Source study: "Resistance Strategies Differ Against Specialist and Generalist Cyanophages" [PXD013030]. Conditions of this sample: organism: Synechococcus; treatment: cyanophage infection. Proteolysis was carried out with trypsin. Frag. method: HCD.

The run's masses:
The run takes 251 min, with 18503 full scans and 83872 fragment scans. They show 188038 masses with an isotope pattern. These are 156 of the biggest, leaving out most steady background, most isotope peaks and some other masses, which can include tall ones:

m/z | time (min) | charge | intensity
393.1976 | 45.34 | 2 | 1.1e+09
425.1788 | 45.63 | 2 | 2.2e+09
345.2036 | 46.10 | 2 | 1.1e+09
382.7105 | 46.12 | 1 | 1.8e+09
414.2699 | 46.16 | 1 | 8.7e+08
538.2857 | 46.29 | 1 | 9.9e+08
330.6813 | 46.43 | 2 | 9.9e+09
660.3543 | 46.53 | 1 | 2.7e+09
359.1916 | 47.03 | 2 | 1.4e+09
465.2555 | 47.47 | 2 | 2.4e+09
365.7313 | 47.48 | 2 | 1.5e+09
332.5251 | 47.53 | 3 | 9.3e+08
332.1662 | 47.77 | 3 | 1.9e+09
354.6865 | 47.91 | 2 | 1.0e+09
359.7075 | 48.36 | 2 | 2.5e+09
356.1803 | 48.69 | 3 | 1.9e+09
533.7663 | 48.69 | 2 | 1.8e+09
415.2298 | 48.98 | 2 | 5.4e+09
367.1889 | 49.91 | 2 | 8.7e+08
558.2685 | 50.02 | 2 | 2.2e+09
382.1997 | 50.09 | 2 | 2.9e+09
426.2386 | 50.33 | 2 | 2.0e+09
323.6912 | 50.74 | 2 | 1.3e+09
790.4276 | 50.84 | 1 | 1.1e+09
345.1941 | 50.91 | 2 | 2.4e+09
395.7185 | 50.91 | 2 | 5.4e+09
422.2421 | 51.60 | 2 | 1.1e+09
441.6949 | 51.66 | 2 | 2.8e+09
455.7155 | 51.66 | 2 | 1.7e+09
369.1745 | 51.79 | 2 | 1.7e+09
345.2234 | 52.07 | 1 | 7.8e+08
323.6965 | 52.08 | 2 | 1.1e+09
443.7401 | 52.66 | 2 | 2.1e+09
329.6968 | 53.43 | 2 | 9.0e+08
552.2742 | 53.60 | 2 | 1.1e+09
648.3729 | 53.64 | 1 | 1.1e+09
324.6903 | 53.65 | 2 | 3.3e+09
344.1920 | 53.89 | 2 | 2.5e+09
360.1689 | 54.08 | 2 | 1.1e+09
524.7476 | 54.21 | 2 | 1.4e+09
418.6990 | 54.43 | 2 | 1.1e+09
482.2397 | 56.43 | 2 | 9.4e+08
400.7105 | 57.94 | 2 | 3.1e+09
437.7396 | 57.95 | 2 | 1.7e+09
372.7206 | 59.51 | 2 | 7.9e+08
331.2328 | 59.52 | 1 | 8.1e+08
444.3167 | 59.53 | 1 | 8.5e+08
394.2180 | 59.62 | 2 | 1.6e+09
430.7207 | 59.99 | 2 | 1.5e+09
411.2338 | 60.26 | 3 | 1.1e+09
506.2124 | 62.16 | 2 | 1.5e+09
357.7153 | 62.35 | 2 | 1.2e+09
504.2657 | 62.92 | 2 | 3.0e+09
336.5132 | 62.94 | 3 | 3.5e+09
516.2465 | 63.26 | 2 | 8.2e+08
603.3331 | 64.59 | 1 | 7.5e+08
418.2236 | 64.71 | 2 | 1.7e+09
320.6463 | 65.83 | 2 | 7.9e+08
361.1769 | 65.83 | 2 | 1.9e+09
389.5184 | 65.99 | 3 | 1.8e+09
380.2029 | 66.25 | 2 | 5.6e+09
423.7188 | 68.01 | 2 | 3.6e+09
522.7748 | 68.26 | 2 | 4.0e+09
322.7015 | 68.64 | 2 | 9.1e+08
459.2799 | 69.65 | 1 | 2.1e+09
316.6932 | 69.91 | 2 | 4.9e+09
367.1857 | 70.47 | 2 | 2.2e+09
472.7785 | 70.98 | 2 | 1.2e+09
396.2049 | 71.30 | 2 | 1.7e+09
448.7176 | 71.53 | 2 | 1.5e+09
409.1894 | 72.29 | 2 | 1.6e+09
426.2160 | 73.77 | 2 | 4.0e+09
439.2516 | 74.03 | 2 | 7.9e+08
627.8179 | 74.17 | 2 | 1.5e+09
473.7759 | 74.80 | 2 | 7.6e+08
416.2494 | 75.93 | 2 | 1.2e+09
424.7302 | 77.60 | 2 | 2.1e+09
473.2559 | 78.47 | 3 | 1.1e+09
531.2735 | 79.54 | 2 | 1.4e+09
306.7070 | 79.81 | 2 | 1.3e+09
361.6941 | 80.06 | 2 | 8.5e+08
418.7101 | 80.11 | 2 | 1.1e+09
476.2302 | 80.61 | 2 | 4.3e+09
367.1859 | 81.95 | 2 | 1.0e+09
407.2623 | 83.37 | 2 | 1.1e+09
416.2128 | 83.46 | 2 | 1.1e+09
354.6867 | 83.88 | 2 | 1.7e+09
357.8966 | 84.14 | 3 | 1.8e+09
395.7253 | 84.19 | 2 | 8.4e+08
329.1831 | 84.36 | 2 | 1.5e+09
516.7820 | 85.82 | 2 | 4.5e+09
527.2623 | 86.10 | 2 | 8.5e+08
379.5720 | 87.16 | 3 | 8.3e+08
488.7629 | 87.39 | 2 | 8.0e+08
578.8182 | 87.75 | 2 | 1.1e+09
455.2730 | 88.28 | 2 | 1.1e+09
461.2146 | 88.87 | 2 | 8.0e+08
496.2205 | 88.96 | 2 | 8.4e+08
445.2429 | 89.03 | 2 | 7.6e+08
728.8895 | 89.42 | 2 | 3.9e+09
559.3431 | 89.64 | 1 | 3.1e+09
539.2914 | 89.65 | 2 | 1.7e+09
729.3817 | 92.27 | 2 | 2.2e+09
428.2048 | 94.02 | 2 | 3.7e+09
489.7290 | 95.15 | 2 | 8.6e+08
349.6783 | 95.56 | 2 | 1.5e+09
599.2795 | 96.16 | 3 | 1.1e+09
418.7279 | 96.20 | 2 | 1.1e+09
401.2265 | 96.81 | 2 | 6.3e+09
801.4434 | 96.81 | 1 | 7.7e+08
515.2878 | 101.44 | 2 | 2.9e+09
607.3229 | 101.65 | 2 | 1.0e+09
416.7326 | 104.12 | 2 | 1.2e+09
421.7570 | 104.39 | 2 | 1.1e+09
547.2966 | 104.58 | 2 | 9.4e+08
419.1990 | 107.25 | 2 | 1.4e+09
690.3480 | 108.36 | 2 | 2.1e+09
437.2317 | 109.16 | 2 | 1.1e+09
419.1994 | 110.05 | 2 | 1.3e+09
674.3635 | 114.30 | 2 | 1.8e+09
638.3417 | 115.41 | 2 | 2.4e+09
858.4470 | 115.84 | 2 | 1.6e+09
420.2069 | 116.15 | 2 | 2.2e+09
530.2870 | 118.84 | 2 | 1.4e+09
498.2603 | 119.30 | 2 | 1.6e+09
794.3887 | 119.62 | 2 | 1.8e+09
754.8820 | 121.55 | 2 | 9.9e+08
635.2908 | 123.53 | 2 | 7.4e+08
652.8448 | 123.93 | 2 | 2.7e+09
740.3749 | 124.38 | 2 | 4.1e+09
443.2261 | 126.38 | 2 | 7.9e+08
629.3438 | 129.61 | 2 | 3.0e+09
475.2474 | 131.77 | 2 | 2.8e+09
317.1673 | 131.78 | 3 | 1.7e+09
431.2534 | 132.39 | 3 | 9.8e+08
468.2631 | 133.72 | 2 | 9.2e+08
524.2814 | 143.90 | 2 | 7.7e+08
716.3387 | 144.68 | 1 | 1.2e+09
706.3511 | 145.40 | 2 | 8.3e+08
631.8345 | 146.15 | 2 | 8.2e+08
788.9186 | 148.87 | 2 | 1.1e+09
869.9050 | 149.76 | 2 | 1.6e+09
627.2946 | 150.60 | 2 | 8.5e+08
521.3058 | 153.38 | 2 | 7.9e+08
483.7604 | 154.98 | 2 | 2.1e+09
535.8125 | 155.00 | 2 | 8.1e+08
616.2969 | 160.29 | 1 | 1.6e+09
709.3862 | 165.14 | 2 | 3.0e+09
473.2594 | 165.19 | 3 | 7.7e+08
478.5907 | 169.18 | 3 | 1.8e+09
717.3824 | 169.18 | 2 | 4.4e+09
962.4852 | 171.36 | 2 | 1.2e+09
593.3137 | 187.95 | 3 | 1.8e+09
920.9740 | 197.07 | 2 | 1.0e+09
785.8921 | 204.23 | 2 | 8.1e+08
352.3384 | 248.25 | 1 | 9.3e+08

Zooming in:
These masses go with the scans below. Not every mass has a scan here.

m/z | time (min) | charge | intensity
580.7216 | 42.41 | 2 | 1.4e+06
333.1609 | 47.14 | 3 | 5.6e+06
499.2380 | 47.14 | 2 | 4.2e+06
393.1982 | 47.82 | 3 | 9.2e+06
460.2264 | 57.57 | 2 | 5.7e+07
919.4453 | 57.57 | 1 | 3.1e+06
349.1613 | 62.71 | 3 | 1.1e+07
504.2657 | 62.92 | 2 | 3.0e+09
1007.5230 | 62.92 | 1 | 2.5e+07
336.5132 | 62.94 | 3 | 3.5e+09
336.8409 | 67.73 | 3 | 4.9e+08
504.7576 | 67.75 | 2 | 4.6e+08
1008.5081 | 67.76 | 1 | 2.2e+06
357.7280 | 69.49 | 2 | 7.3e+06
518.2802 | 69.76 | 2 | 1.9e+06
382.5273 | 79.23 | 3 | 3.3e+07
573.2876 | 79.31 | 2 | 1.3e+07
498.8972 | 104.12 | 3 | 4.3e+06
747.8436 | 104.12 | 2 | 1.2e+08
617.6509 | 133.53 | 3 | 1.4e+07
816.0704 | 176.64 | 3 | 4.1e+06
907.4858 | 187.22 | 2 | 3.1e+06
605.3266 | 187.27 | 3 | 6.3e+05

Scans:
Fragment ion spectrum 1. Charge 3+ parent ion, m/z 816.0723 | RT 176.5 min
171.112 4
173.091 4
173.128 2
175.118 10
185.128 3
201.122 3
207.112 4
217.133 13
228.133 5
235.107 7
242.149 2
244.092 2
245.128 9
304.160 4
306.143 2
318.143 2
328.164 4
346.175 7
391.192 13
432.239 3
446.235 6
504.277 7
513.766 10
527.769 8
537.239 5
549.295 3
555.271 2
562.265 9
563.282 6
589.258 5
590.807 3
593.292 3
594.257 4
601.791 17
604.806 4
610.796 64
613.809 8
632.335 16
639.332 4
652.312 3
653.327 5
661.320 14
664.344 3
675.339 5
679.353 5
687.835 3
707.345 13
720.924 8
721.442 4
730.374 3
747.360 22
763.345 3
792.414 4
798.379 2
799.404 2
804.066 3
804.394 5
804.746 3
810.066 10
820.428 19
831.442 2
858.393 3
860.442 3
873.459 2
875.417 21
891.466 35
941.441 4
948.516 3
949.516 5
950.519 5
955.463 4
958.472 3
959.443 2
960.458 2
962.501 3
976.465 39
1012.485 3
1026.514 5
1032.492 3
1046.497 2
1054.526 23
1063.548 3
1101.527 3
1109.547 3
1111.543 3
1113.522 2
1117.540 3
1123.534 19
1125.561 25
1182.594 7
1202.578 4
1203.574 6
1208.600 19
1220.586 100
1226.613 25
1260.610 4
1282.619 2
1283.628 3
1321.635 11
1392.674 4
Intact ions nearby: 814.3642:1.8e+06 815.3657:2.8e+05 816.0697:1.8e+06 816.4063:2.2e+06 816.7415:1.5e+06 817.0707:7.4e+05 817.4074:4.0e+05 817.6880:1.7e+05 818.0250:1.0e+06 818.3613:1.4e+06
Likeliest peptide: VQN(+0.98)GHGLIAYATPFTQDQLSER
Confidence in the match: 0.98
Other possibilities: -
Peak assignments: int GL 171.112 | int AT 173.091 | int LS-CO 173.128 | y1 175.118 | int IA 185.128 | int LS 201.122 | int AY-CO 207.112 | int PF-CO 217.133 | b2 228.133 | int AY 235.107 | int QL 242.149 | int QN(+0.98) 244.092 | int PF 245.128 | y2 304.160 | int AYA 306.143 | int TPF-H2O 328.164 | int TPF 346.175 | y3 391.192 | b9²⁺ 446.235 | y4 504.277 | b10²⁺ 527.769 | b5 537.239 | y9²⁺ 562.265 | b11²⁺ 563.282 | int PFTQD 589.258 | b6 594.257 | y10-H2O²⁺ 601.791 | b12-H2O²⁺ 604.806 | y10²⁺ 610.796 | b12²⁺ 613.809 | y5 632.335 | y11-H2O²⁺ 652.312 | b13-H2O²⁺ 653.327 | y11²⁺ 661.320 | a7 679.353 | y12-H2O²⁺ 687.835 | b7 707.345 | y6 747.360 | precursor-H2O³⁺ 810.066 | b8 820.428 | y7-NH3 858.393 | b9-H2O 873.459 | y7 875.417 | b9 891.466 | y8-NH3 959.443 | y8 976.465 | b10 1054.526 | y20-NH3²⁺ 1101.527 | y9 1123.534 | b11 1125.561 | y10-H2O 1202.578 | y10-H2O+i 1203.574 | b12-H2O 1208.600 | y10 1220.586 | b12 1226.613 | y11 1321.635 | y12 1392.674

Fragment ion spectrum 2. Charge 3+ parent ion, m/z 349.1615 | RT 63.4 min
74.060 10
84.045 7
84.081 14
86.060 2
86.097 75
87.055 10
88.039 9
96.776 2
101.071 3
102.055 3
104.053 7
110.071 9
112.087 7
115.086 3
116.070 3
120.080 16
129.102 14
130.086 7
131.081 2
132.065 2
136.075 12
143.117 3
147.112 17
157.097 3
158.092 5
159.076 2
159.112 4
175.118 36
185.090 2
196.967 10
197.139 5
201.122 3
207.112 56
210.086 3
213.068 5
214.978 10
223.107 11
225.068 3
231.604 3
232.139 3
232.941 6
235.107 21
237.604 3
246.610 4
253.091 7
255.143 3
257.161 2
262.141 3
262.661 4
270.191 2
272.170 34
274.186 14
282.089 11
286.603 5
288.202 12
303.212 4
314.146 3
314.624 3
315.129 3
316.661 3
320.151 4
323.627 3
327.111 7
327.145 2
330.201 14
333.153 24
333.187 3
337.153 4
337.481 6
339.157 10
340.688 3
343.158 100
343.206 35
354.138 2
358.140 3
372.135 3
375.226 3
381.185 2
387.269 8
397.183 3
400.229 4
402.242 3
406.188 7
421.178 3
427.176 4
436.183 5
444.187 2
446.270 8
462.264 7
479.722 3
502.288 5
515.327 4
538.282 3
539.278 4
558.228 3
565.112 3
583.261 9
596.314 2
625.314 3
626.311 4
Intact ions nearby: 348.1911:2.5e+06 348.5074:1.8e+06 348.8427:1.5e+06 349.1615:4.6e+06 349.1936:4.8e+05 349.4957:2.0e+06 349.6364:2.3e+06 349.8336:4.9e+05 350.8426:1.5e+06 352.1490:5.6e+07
Likeliest peptide: none found

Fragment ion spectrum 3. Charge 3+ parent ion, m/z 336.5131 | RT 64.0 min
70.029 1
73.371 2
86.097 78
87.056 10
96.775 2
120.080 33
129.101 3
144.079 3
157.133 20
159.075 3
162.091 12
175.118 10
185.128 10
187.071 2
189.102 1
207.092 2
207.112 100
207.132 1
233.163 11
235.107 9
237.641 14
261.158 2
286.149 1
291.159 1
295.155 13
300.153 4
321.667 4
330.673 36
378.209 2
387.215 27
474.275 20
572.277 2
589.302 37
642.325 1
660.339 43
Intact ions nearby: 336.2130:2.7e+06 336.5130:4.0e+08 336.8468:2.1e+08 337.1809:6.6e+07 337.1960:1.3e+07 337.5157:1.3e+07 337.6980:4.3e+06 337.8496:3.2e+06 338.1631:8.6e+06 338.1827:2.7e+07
Likeliest peptide: SFIADGNKR
Confidence in the match: 0.99
Other possibilities: -
Peak assignments: L/I immonium 86.097 | N immonium 87.056 | F immonium 120.080 | int IA-CO 157.133 | int AD-CO 159.075 | y1 175.118 | int IA 185.128 | int AD 187.071 | a2 207.112 | int FI-CO 233.163 | b2 235.107 | y4²⁺ 237.641 | int FI 261.158 | y5-H2O²⁺ 286.149 | y5²⁺ 295.155 | int IAD 300.153 | y6-H2O²⁺ 321.667 | y6²⁺ 330.673 | y7-H2O²⁺ 378.209 | y7²⁺ 387.215 | y4 474.275 | y5-NH3 572.277 | y5 589.302 | y6-H2O 642.325 | y6 660.339

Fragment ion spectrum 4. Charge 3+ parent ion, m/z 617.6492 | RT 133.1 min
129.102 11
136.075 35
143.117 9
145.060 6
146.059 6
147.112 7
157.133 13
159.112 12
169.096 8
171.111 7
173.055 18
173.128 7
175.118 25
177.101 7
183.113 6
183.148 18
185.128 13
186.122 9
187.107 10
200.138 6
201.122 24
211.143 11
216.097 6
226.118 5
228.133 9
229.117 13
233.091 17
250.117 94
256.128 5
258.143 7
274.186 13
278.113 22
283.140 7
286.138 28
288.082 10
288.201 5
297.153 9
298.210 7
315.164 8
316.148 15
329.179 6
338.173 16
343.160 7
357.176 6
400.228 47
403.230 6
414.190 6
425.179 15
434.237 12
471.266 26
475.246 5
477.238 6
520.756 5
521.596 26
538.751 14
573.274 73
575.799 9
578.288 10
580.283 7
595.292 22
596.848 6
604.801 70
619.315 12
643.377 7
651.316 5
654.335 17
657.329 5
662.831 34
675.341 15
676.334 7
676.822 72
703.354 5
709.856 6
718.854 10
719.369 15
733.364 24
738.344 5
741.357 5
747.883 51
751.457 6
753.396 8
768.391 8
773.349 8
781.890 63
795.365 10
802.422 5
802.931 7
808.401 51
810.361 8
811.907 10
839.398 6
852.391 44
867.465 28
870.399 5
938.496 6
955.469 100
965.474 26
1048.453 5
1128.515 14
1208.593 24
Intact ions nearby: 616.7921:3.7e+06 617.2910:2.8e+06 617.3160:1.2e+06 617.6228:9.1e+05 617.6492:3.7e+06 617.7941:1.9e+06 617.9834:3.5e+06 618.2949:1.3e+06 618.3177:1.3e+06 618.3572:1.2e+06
Likeliest peptide: GDLAGISSK(+57.02)LGGSAYQNR
Confidence in the match: 0.90
Other possibilities: -
Peak assignments: Y immonium 136.075 | a2 145.060 | b2 173.055 | y1 175.118 | int GSA 216.097 | int LGG 228.133 | a3 258.143 | b3 286.138 | int LGGS 315.164 | a4 329.179 | b4 357.176 | y10²⁺ 575.799 | y4 580.283 | y11²⁺ 619.315 | y5 651.316 | y12²⁺ 662.831 | y13²⁺ 719.369 | y6 738.344 | y14²⁺ 747.883 | b16²⁺ 781.890 | y7 795.365 | y8 852.391 | y9 965.474

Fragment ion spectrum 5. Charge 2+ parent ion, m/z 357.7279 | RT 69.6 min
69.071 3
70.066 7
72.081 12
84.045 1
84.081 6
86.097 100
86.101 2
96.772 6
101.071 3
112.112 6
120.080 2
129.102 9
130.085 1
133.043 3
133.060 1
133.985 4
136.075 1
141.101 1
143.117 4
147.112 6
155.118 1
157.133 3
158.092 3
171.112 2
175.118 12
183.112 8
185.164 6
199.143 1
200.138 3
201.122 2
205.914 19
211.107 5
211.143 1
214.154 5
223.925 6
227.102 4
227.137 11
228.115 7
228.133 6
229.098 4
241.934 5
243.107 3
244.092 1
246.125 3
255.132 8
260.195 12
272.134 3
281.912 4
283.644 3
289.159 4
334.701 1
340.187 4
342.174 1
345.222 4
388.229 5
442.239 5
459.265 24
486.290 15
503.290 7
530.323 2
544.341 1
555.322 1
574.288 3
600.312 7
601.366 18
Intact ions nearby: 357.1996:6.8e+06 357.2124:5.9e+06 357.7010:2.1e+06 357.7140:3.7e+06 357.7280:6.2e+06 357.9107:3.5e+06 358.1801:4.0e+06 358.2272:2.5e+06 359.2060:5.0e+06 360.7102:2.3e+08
Likeliest peptide: IGGQVLK
Confidence in the match: 0.90
Other possibilities: -
Peak assignments: V immonium 72.081 | Q-NH3 immonium 84.045 | K-NH3 immonium 84.081 | L/I immonium 86.097 | Q immonium 101.071 | y1-H2O 129.102 | y1-NH3 130.085 | a2 143.117 | y1 147.112 | b2 171.112 | a3 200.138 | b3 228.133 | int GGQ 243.107 | y2 260.195 | int GGQV 342.174 | y5 544.341 | y6 601.366

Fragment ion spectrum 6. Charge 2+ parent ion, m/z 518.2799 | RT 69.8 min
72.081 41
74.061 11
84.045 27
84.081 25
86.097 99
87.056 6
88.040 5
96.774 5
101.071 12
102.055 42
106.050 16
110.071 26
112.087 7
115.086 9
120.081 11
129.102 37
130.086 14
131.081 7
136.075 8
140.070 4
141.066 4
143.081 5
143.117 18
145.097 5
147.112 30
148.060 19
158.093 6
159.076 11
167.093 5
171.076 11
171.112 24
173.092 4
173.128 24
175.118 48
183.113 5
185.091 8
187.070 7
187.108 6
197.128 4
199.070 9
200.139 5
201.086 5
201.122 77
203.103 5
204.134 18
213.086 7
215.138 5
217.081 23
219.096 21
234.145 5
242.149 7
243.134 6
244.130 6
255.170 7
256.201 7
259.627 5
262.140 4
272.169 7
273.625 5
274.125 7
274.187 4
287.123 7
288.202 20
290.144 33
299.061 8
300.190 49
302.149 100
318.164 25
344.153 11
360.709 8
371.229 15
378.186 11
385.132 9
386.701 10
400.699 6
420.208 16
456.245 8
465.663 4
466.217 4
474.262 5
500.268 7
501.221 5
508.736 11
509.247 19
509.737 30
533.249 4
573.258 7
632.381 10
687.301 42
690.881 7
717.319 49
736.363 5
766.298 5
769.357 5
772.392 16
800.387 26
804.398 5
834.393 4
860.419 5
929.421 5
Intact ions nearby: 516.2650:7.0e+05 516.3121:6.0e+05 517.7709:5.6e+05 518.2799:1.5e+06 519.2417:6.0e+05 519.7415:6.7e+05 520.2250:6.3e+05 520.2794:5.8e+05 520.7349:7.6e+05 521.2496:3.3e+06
Likeliest peptide: not identified

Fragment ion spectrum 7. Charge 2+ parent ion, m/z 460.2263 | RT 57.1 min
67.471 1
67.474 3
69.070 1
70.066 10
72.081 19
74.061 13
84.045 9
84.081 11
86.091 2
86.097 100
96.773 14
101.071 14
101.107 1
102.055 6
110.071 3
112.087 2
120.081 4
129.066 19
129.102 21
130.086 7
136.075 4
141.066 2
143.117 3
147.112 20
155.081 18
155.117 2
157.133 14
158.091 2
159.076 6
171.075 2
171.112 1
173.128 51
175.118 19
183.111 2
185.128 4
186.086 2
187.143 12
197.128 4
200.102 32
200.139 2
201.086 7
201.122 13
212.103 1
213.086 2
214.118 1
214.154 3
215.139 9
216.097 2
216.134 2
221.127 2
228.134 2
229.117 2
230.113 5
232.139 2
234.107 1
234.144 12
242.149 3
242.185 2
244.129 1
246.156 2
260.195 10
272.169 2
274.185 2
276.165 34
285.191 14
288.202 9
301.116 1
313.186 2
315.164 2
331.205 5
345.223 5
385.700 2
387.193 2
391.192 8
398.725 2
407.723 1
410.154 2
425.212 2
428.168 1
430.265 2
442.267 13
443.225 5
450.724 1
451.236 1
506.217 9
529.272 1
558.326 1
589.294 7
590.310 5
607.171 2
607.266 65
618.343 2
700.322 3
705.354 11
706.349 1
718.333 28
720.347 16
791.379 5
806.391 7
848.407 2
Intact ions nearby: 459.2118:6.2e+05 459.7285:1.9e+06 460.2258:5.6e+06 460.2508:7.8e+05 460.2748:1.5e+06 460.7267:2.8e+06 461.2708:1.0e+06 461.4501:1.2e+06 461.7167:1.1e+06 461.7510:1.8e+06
Likeliest peptide: AGAITDDTR
Confidence in the match: 0.99
Other possibilities: -
Peak assignments: T immonium 74.061 | L/I immonium 86.097 | a2 101.071 | R-NH3 immonium 112.087 | b2 129.066 | y1-NH3 158.091 | y1 175.118 | b3 200.102 | int GAI 242.149 | y2 276.165 | a4 285.191 | b4 313.186 | y7-H2O²⁺ 387.193 | y3 391.192 | y4 506.217 | y5 607.266 | y6 720.347 | y7 791.379 | y8 848.407

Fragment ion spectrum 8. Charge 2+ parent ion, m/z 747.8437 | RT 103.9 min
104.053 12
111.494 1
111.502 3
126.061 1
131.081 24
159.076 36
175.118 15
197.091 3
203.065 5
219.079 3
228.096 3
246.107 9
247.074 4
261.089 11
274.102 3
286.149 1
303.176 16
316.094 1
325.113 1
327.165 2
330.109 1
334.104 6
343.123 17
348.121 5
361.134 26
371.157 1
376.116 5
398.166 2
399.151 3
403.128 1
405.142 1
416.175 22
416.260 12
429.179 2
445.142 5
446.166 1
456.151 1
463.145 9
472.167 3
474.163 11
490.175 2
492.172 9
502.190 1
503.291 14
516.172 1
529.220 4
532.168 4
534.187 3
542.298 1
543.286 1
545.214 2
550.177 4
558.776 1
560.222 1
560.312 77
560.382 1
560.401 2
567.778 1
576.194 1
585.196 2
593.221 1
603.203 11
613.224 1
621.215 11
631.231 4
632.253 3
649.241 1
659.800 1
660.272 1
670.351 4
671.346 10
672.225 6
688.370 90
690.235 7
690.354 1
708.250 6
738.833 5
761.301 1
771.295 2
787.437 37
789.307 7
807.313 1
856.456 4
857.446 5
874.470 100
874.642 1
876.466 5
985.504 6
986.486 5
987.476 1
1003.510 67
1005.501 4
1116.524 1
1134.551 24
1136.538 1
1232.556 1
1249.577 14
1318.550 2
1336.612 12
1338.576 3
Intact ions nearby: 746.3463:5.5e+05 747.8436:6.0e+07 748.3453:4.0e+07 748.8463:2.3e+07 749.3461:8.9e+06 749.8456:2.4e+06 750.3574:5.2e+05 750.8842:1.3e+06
Likeliest peptide: SASDMESVQGSIQR
Confidence in the match: 0.99
Other possibilities: -
Peak assignments: M immonium 104.053 | a2 131.081 | b2 159.076 | y1 175.118 | int SD 203.065 | int DM-CO 219.079 | b3-H2O 228.096 | b3 246.107 | int DM 247.074 | int ME 261.089 | int ASD 274.102 | y2-NH3 286.149 | y2 303.176 | int SDM-H2O 316.094 | int MES-H2O 330.109 | int SDM 334.104 | b4-H2O 343.123 | int MES 348.121 | b4 361.134 | int DME 376.116 | int ASDM 405.142 | y3 416.260 | int SDME 463.145 | b5-H2O 474.163 | b5 492.172 | y4 503.291 | y5-H2O 542.298 | y5-NH3 543.286 | y10-H2O²⁺ 558.776 | y5 560.312 | y10²⁺ 567.778 | a6 593.221 | b6-H2O 603.203 | b6 621.215 | y12-H2O²⁺ 659.800 | y6-NH3 671.346 | y6 688.370 | b7-H2O 690.235 | b7 708.250 | precursor-H2O²⁺ 738.833 | y7 787.437 | b8-H2O 789.307 | b8 807.313 | y8-H2O 856.456 | y8-NH3 857.446 | y8 874.470 | y9-H2O 985.504 | y9-NH3 986.486 | y9 1003.510 | y10 1134.551 | y11-NH3 1232.556 | y11 1249.577 | y12 1336.612

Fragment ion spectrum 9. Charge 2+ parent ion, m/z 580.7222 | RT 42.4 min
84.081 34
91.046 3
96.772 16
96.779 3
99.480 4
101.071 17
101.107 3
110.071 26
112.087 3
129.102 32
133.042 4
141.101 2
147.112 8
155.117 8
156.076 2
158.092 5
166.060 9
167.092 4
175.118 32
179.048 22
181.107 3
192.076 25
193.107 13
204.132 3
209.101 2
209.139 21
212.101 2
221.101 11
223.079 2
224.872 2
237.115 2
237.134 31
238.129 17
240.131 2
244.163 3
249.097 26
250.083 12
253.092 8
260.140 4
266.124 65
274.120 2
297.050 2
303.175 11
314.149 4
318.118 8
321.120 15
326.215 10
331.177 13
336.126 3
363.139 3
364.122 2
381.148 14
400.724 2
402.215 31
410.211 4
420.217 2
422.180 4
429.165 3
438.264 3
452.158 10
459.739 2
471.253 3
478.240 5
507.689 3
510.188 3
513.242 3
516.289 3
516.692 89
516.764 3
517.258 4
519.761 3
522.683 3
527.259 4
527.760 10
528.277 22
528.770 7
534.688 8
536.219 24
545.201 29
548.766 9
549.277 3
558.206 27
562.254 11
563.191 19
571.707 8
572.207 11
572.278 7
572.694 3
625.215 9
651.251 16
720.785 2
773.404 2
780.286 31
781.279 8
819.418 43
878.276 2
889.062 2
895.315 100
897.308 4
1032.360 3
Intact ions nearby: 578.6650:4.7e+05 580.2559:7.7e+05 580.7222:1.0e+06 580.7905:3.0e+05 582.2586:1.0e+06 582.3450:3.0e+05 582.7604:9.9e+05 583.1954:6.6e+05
Likeliest peptide: AH(+57.02)DEDNSC(+57.02)R
Confidence in the match: 0.55
Other possibilities: (+57.02)-AHDEDNSC(+57.02)R (confidence 0.30); anything else (confidence 0.15)
The doubt is over which residue is modified.
Peak assignments for the leading candidate: H immonium 110.071 | R-NH3 immonium 112.087 | C(cam) immonium 133.042 | y1-NH3 158.092 | y1 175.118 | a2 238.129 | b2 266.124 | y2-NH3 318.118 | b3-H2O 363.139 | b3 381.148 | y3 422.180 | b4 510.188 | y4 536.219 | y8²⁺ 545.201 | precursor-H2O²⁺ 571.707 | precursor-NH3²⁺ 572.207 | b5 625.215 | y5 651.251 | y6 780.286 | y7-NH3 878.276 | y7 895.315

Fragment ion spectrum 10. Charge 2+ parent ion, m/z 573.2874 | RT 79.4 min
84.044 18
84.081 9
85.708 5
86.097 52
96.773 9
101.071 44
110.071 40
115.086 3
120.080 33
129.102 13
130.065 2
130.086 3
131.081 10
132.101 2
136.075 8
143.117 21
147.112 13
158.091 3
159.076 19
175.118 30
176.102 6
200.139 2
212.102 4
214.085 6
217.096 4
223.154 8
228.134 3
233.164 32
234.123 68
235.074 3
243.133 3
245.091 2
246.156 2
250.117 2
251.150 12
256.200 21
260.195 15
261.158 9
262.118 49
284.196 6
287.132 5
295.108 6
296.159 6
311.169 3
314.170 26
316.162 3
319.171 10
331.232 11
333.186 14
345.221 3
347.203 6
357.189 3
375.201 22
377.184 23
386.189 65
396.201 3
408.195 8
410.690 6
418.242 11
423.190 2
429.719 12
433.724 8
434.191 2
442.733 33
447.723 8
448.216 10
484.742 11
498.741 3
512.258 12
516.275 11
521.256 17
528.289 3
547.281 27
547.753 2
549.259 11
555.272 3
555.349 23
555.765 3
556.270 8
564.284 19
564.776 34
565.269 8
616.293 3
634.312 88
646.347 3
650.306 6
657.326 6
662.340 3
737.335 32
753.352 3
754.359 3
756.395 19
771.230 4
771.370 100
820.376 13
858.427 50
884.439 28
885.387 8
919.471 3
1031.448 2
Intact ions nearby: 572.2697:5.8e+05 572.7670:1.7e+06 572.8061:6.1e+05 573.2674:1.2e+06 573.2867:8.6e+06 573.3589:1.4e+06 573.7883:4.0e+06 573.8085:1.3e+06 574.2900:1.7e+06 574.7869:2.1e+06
Likeliest peptide: NFLHSEATAR
Confidence in the match: 0.99
Other possibilities: -
Peak assignments: E-H2O immonium 84.044 | L/I immonium 86.097 | H immonium 110.071 | F immonium 120.080 | y1-NH3 158.091 | y1 175.118 | int LH-CO 223.154 | int FL-CO 233.164 | a2 234.123 | b2-NH3 245.091 | y2 246.156 | int LH 251.150 | int FL 261.158 | b2 262.118 | y3 347.203 | b3-H2O 357.189 | b3 375.201 | y7-H2O²⁺ 377.184 | y7²⁺ 386.189 | y4 418.242 | y8-H2O²⁺ 433.724 | y8²⁺ 442.733 | b4 512.258 | y5 547.281 | precursor-H2O²⁺ 564.284 | precursor-NH3²⁺ 564.776 | y6 634.312 | y7 771.370

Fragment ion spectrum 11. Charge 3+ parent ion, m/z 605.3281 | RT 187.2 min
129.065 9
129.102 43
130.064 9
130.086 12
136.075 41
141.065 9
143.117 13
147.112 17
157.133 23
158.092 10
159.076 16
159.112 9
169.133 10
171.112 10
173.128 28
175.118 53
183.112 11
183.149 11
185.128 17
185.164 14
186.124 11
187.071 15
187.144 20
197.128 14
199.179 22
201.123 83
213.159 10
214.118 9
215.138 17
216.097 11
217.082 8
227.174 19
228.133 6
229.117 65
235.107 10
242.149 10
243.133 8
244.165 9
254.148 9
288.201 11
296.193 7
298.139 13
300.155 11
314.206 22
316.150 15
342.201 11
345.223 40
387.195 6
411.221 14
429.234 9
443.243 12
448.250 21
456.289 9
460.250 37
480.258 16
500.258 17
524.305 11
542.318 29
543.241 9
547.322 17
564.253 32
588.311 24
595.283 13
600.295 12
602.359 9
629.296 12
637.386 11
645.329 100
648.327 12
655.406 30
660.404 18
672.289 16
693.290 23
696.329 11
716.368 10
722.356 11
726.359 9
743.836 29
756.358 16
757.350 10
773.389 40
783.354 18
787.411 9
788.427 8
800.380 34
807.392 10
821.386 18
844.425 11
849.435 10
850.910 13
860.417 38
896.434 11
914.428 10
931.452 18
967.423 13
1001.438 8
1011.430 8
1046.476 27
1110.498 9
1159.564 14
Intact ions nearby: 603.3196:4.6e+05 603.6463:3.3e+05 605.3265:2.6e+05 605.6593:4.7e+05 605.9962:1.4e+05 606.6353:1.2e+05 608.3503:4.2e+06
Likeliest peptide: VESLLILDASQGQN(+0.98)GLR
Confidence in the match: 0.99
Other possibilities: -
Peak assignments: int AS-H2O 141.065 | int GL-CO 143.117 | y1-NH3 158.092 | int AS 159.076 | int GL 171.112 | y1 175.118 | int DA 187.071 | int LL-CO 199.179 | a2 201.123 | int SQ 216.097 | int ES 217.082 | int LL 227.174 | b2 229.117 | y2 288.201 | int SLL-H2O 296.193 | b3-H2O 298.139 | int LDA 300.155 | int SLL 314.206 | b3 316.150 | int ILD 342.201 | y3 345.223 | y7²⁺ 387.195 | b4-H2O 411.221 | b4 429.234 | y4 460.250 | b5-H2O 524.305 | b5 542.318 | y5 588.311 | b6-H2O 637.386 | y6 645.329 | b6 655.406 | y7-NH3 756.358 | y7 773.389 | y16-NH3²⁺ 849.435 | y8 860.417 | y9-NH3 914.428 | y9 931.452 | y10 1046.476 | y11 1159.564

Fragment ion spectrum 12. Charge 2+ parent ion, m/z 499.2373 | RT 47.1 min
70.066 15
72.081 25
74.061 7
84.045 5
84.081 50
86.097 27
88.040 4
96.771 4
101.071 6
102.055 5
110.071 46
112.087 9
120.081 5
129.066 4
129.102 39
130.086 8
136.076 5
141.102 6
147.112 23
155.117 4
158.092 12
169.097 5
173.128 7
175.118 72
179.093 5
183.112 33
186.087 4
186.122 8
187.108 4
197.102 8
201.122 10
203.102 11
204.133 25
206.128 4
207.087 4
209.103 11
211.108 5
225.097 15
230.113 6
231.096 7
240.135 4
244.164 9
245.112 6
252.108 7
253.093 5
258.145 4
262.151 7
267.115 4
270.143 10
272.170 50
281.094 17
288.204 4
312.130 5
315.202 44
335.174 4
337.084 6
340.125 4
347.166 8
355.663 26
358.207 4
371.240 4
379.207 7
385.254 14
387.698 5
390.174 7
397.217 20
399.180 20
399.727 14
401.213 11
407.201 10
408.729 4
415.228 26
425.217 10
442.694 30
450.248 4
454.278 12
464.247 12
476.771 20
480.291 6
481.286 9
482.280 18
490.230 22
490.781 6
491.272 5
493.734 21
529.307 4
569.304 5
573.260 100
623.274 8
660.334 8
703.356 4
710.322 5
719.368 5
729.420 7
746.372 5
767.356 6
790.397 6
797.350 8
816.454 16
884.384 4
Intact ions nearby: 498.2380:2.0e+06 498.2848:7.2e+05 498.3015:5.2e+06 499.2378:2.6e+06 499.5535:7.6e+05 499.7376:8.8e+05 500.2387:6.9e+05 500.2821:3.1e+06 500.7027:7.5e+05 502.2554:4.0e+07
Likeliest peptide: LSSHPEGDR
Confidence in the match: 0.99
Other possibilities: -
Peak assignments: P immonium 70.066 | E-H2O immonium 84.045 | L/I immonium 86.097 | D immonium 88.040 | E immonium 102.055 | H immonium 110.071 | R-NH3 immonium 112.087 | y1-NH3 158.092 | a2 173.128 | y1 175.118 | b2-H2O 183.112 | b2 201.122 | b3-H2O 270.143 | int SSH 312.130 | y3 347.166 | y6²⁺ 355.663 | y7-H2O²⁺ 390.174 | a4 397.217 | y7²⁺ 399.180 | b4-H2O 407.201 | b4 425.217 | y8²⁺ 442.694 | precursor-H2O²⁺ 490.230 | y5 573.260 | y6 710.322 | y7 797.350 | y8 884.384

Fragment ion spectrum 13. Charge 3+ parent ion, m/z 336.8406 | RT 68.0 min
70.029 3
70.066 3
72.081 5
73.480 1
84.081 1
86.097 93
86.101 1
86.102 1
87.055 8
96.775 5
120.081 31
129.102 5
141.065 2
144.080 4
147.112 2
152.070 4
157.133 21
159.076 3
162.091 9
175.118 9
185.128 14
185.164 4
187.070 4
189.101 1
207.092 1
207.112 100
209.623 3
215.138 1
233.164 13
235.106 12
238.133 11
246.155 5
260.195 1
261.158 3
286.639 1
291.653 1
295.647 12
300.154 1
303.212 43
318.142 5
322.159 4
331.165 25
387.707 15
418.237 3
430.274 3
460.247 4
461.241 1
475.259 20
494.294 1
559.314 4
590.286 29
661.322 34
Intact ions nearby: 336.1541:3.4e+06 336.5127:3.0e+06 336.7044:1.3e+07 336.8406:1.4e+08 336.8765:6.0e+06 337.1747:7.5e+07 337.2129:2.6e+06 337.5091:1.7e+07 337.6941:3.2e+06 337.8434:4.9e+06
Relative to scan 3, the neutral mass is about 0.98 Da heavier. The peaks in common include that scan's b2 and y1. Shifted by that mass, divided by the ion's charge: that scan's y4 to 475.259, y4²⁺ to 238.133, y5 to 590.286, y5²⁺ to 295.647, y6 to 661.322.
Likeliest peptide: SFIADGN(+0.98)KR
Confidence in the match: 0.99
Other possibilities: -
Peak assignments: K-NH3 immonium 84.081 | L/I immonium 86.097 | F immonium 120.081 | int IA-CO 157.133 | int AD-CO 159.076 | y1 175.118 | int IA 185.128 | int AD 187.070 | a2 207.112 | y3²⁺ 209.623 | int FI-CO 233.164 | b2 235.106 | y4²⁺ 238.133 | int FI 261.158 | y5-H2O²⁺ 286.639 | y5²⁺ 295.647 | int IAD 300.154 | y2 303.212 | y6-H2O²⁺ 322.159 | y6²⁺ 331.165 | y7²⁺ 387.707 | y3 418.237 | y8²⁺ 461.241 | y4 475.259 | y5 590.286 | y6 661.322

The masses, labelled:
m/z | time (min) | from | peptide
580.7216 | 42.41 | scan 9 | AH(+57.02)DEDNSC(+57.02)R (site uncertain)
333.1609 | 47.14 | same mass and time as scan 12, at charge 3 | LSSHPEGDR
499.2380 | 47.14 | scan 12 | LSSHPEGDR
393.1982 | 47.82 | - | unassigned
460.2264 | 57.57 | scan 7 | AGAITDDTR
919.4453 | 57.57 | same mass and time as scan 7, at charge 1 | AGAITDDTR
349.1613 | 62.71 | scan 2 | unassigned
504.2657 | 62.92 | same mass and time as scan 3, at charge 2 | SFIADGNKR
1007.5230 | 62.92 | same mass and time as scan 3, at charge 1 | SFIADGNKR
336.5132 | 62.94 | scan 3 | SFIADGNKR
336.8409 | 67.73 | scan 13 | SFIADGN(+0.98)KR
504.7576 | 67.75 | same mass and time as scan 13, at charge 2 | SFIADGN(+0.98)KR
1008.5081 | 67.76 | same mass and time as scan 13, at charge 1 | SFIADGN(+0.98)KR
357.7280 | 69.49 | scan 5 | IGGQVLK
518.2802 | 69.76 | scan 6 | unassigned
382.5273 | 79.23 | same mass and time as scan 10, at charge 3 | NFLHSEATAR
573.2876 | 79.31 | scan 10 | NFLHSEATAR
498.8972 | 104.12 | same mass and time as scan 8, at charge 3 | SASDMESVQGSIQR
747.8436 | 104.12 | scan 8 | SASDMESVQGSIQR
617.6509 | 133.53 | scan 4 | GDLAGISSK(+57.02)LGGSAYQNR
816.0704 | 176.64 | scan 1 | VQN(+0.98)GHGLIAYATPFTQDQLSER
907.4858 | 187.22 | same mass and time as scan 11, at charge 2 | VESLLILDASQGQN(+0.98)GLR
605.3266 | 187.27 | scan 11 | VESLLILDASQGQN(+0.98)GLR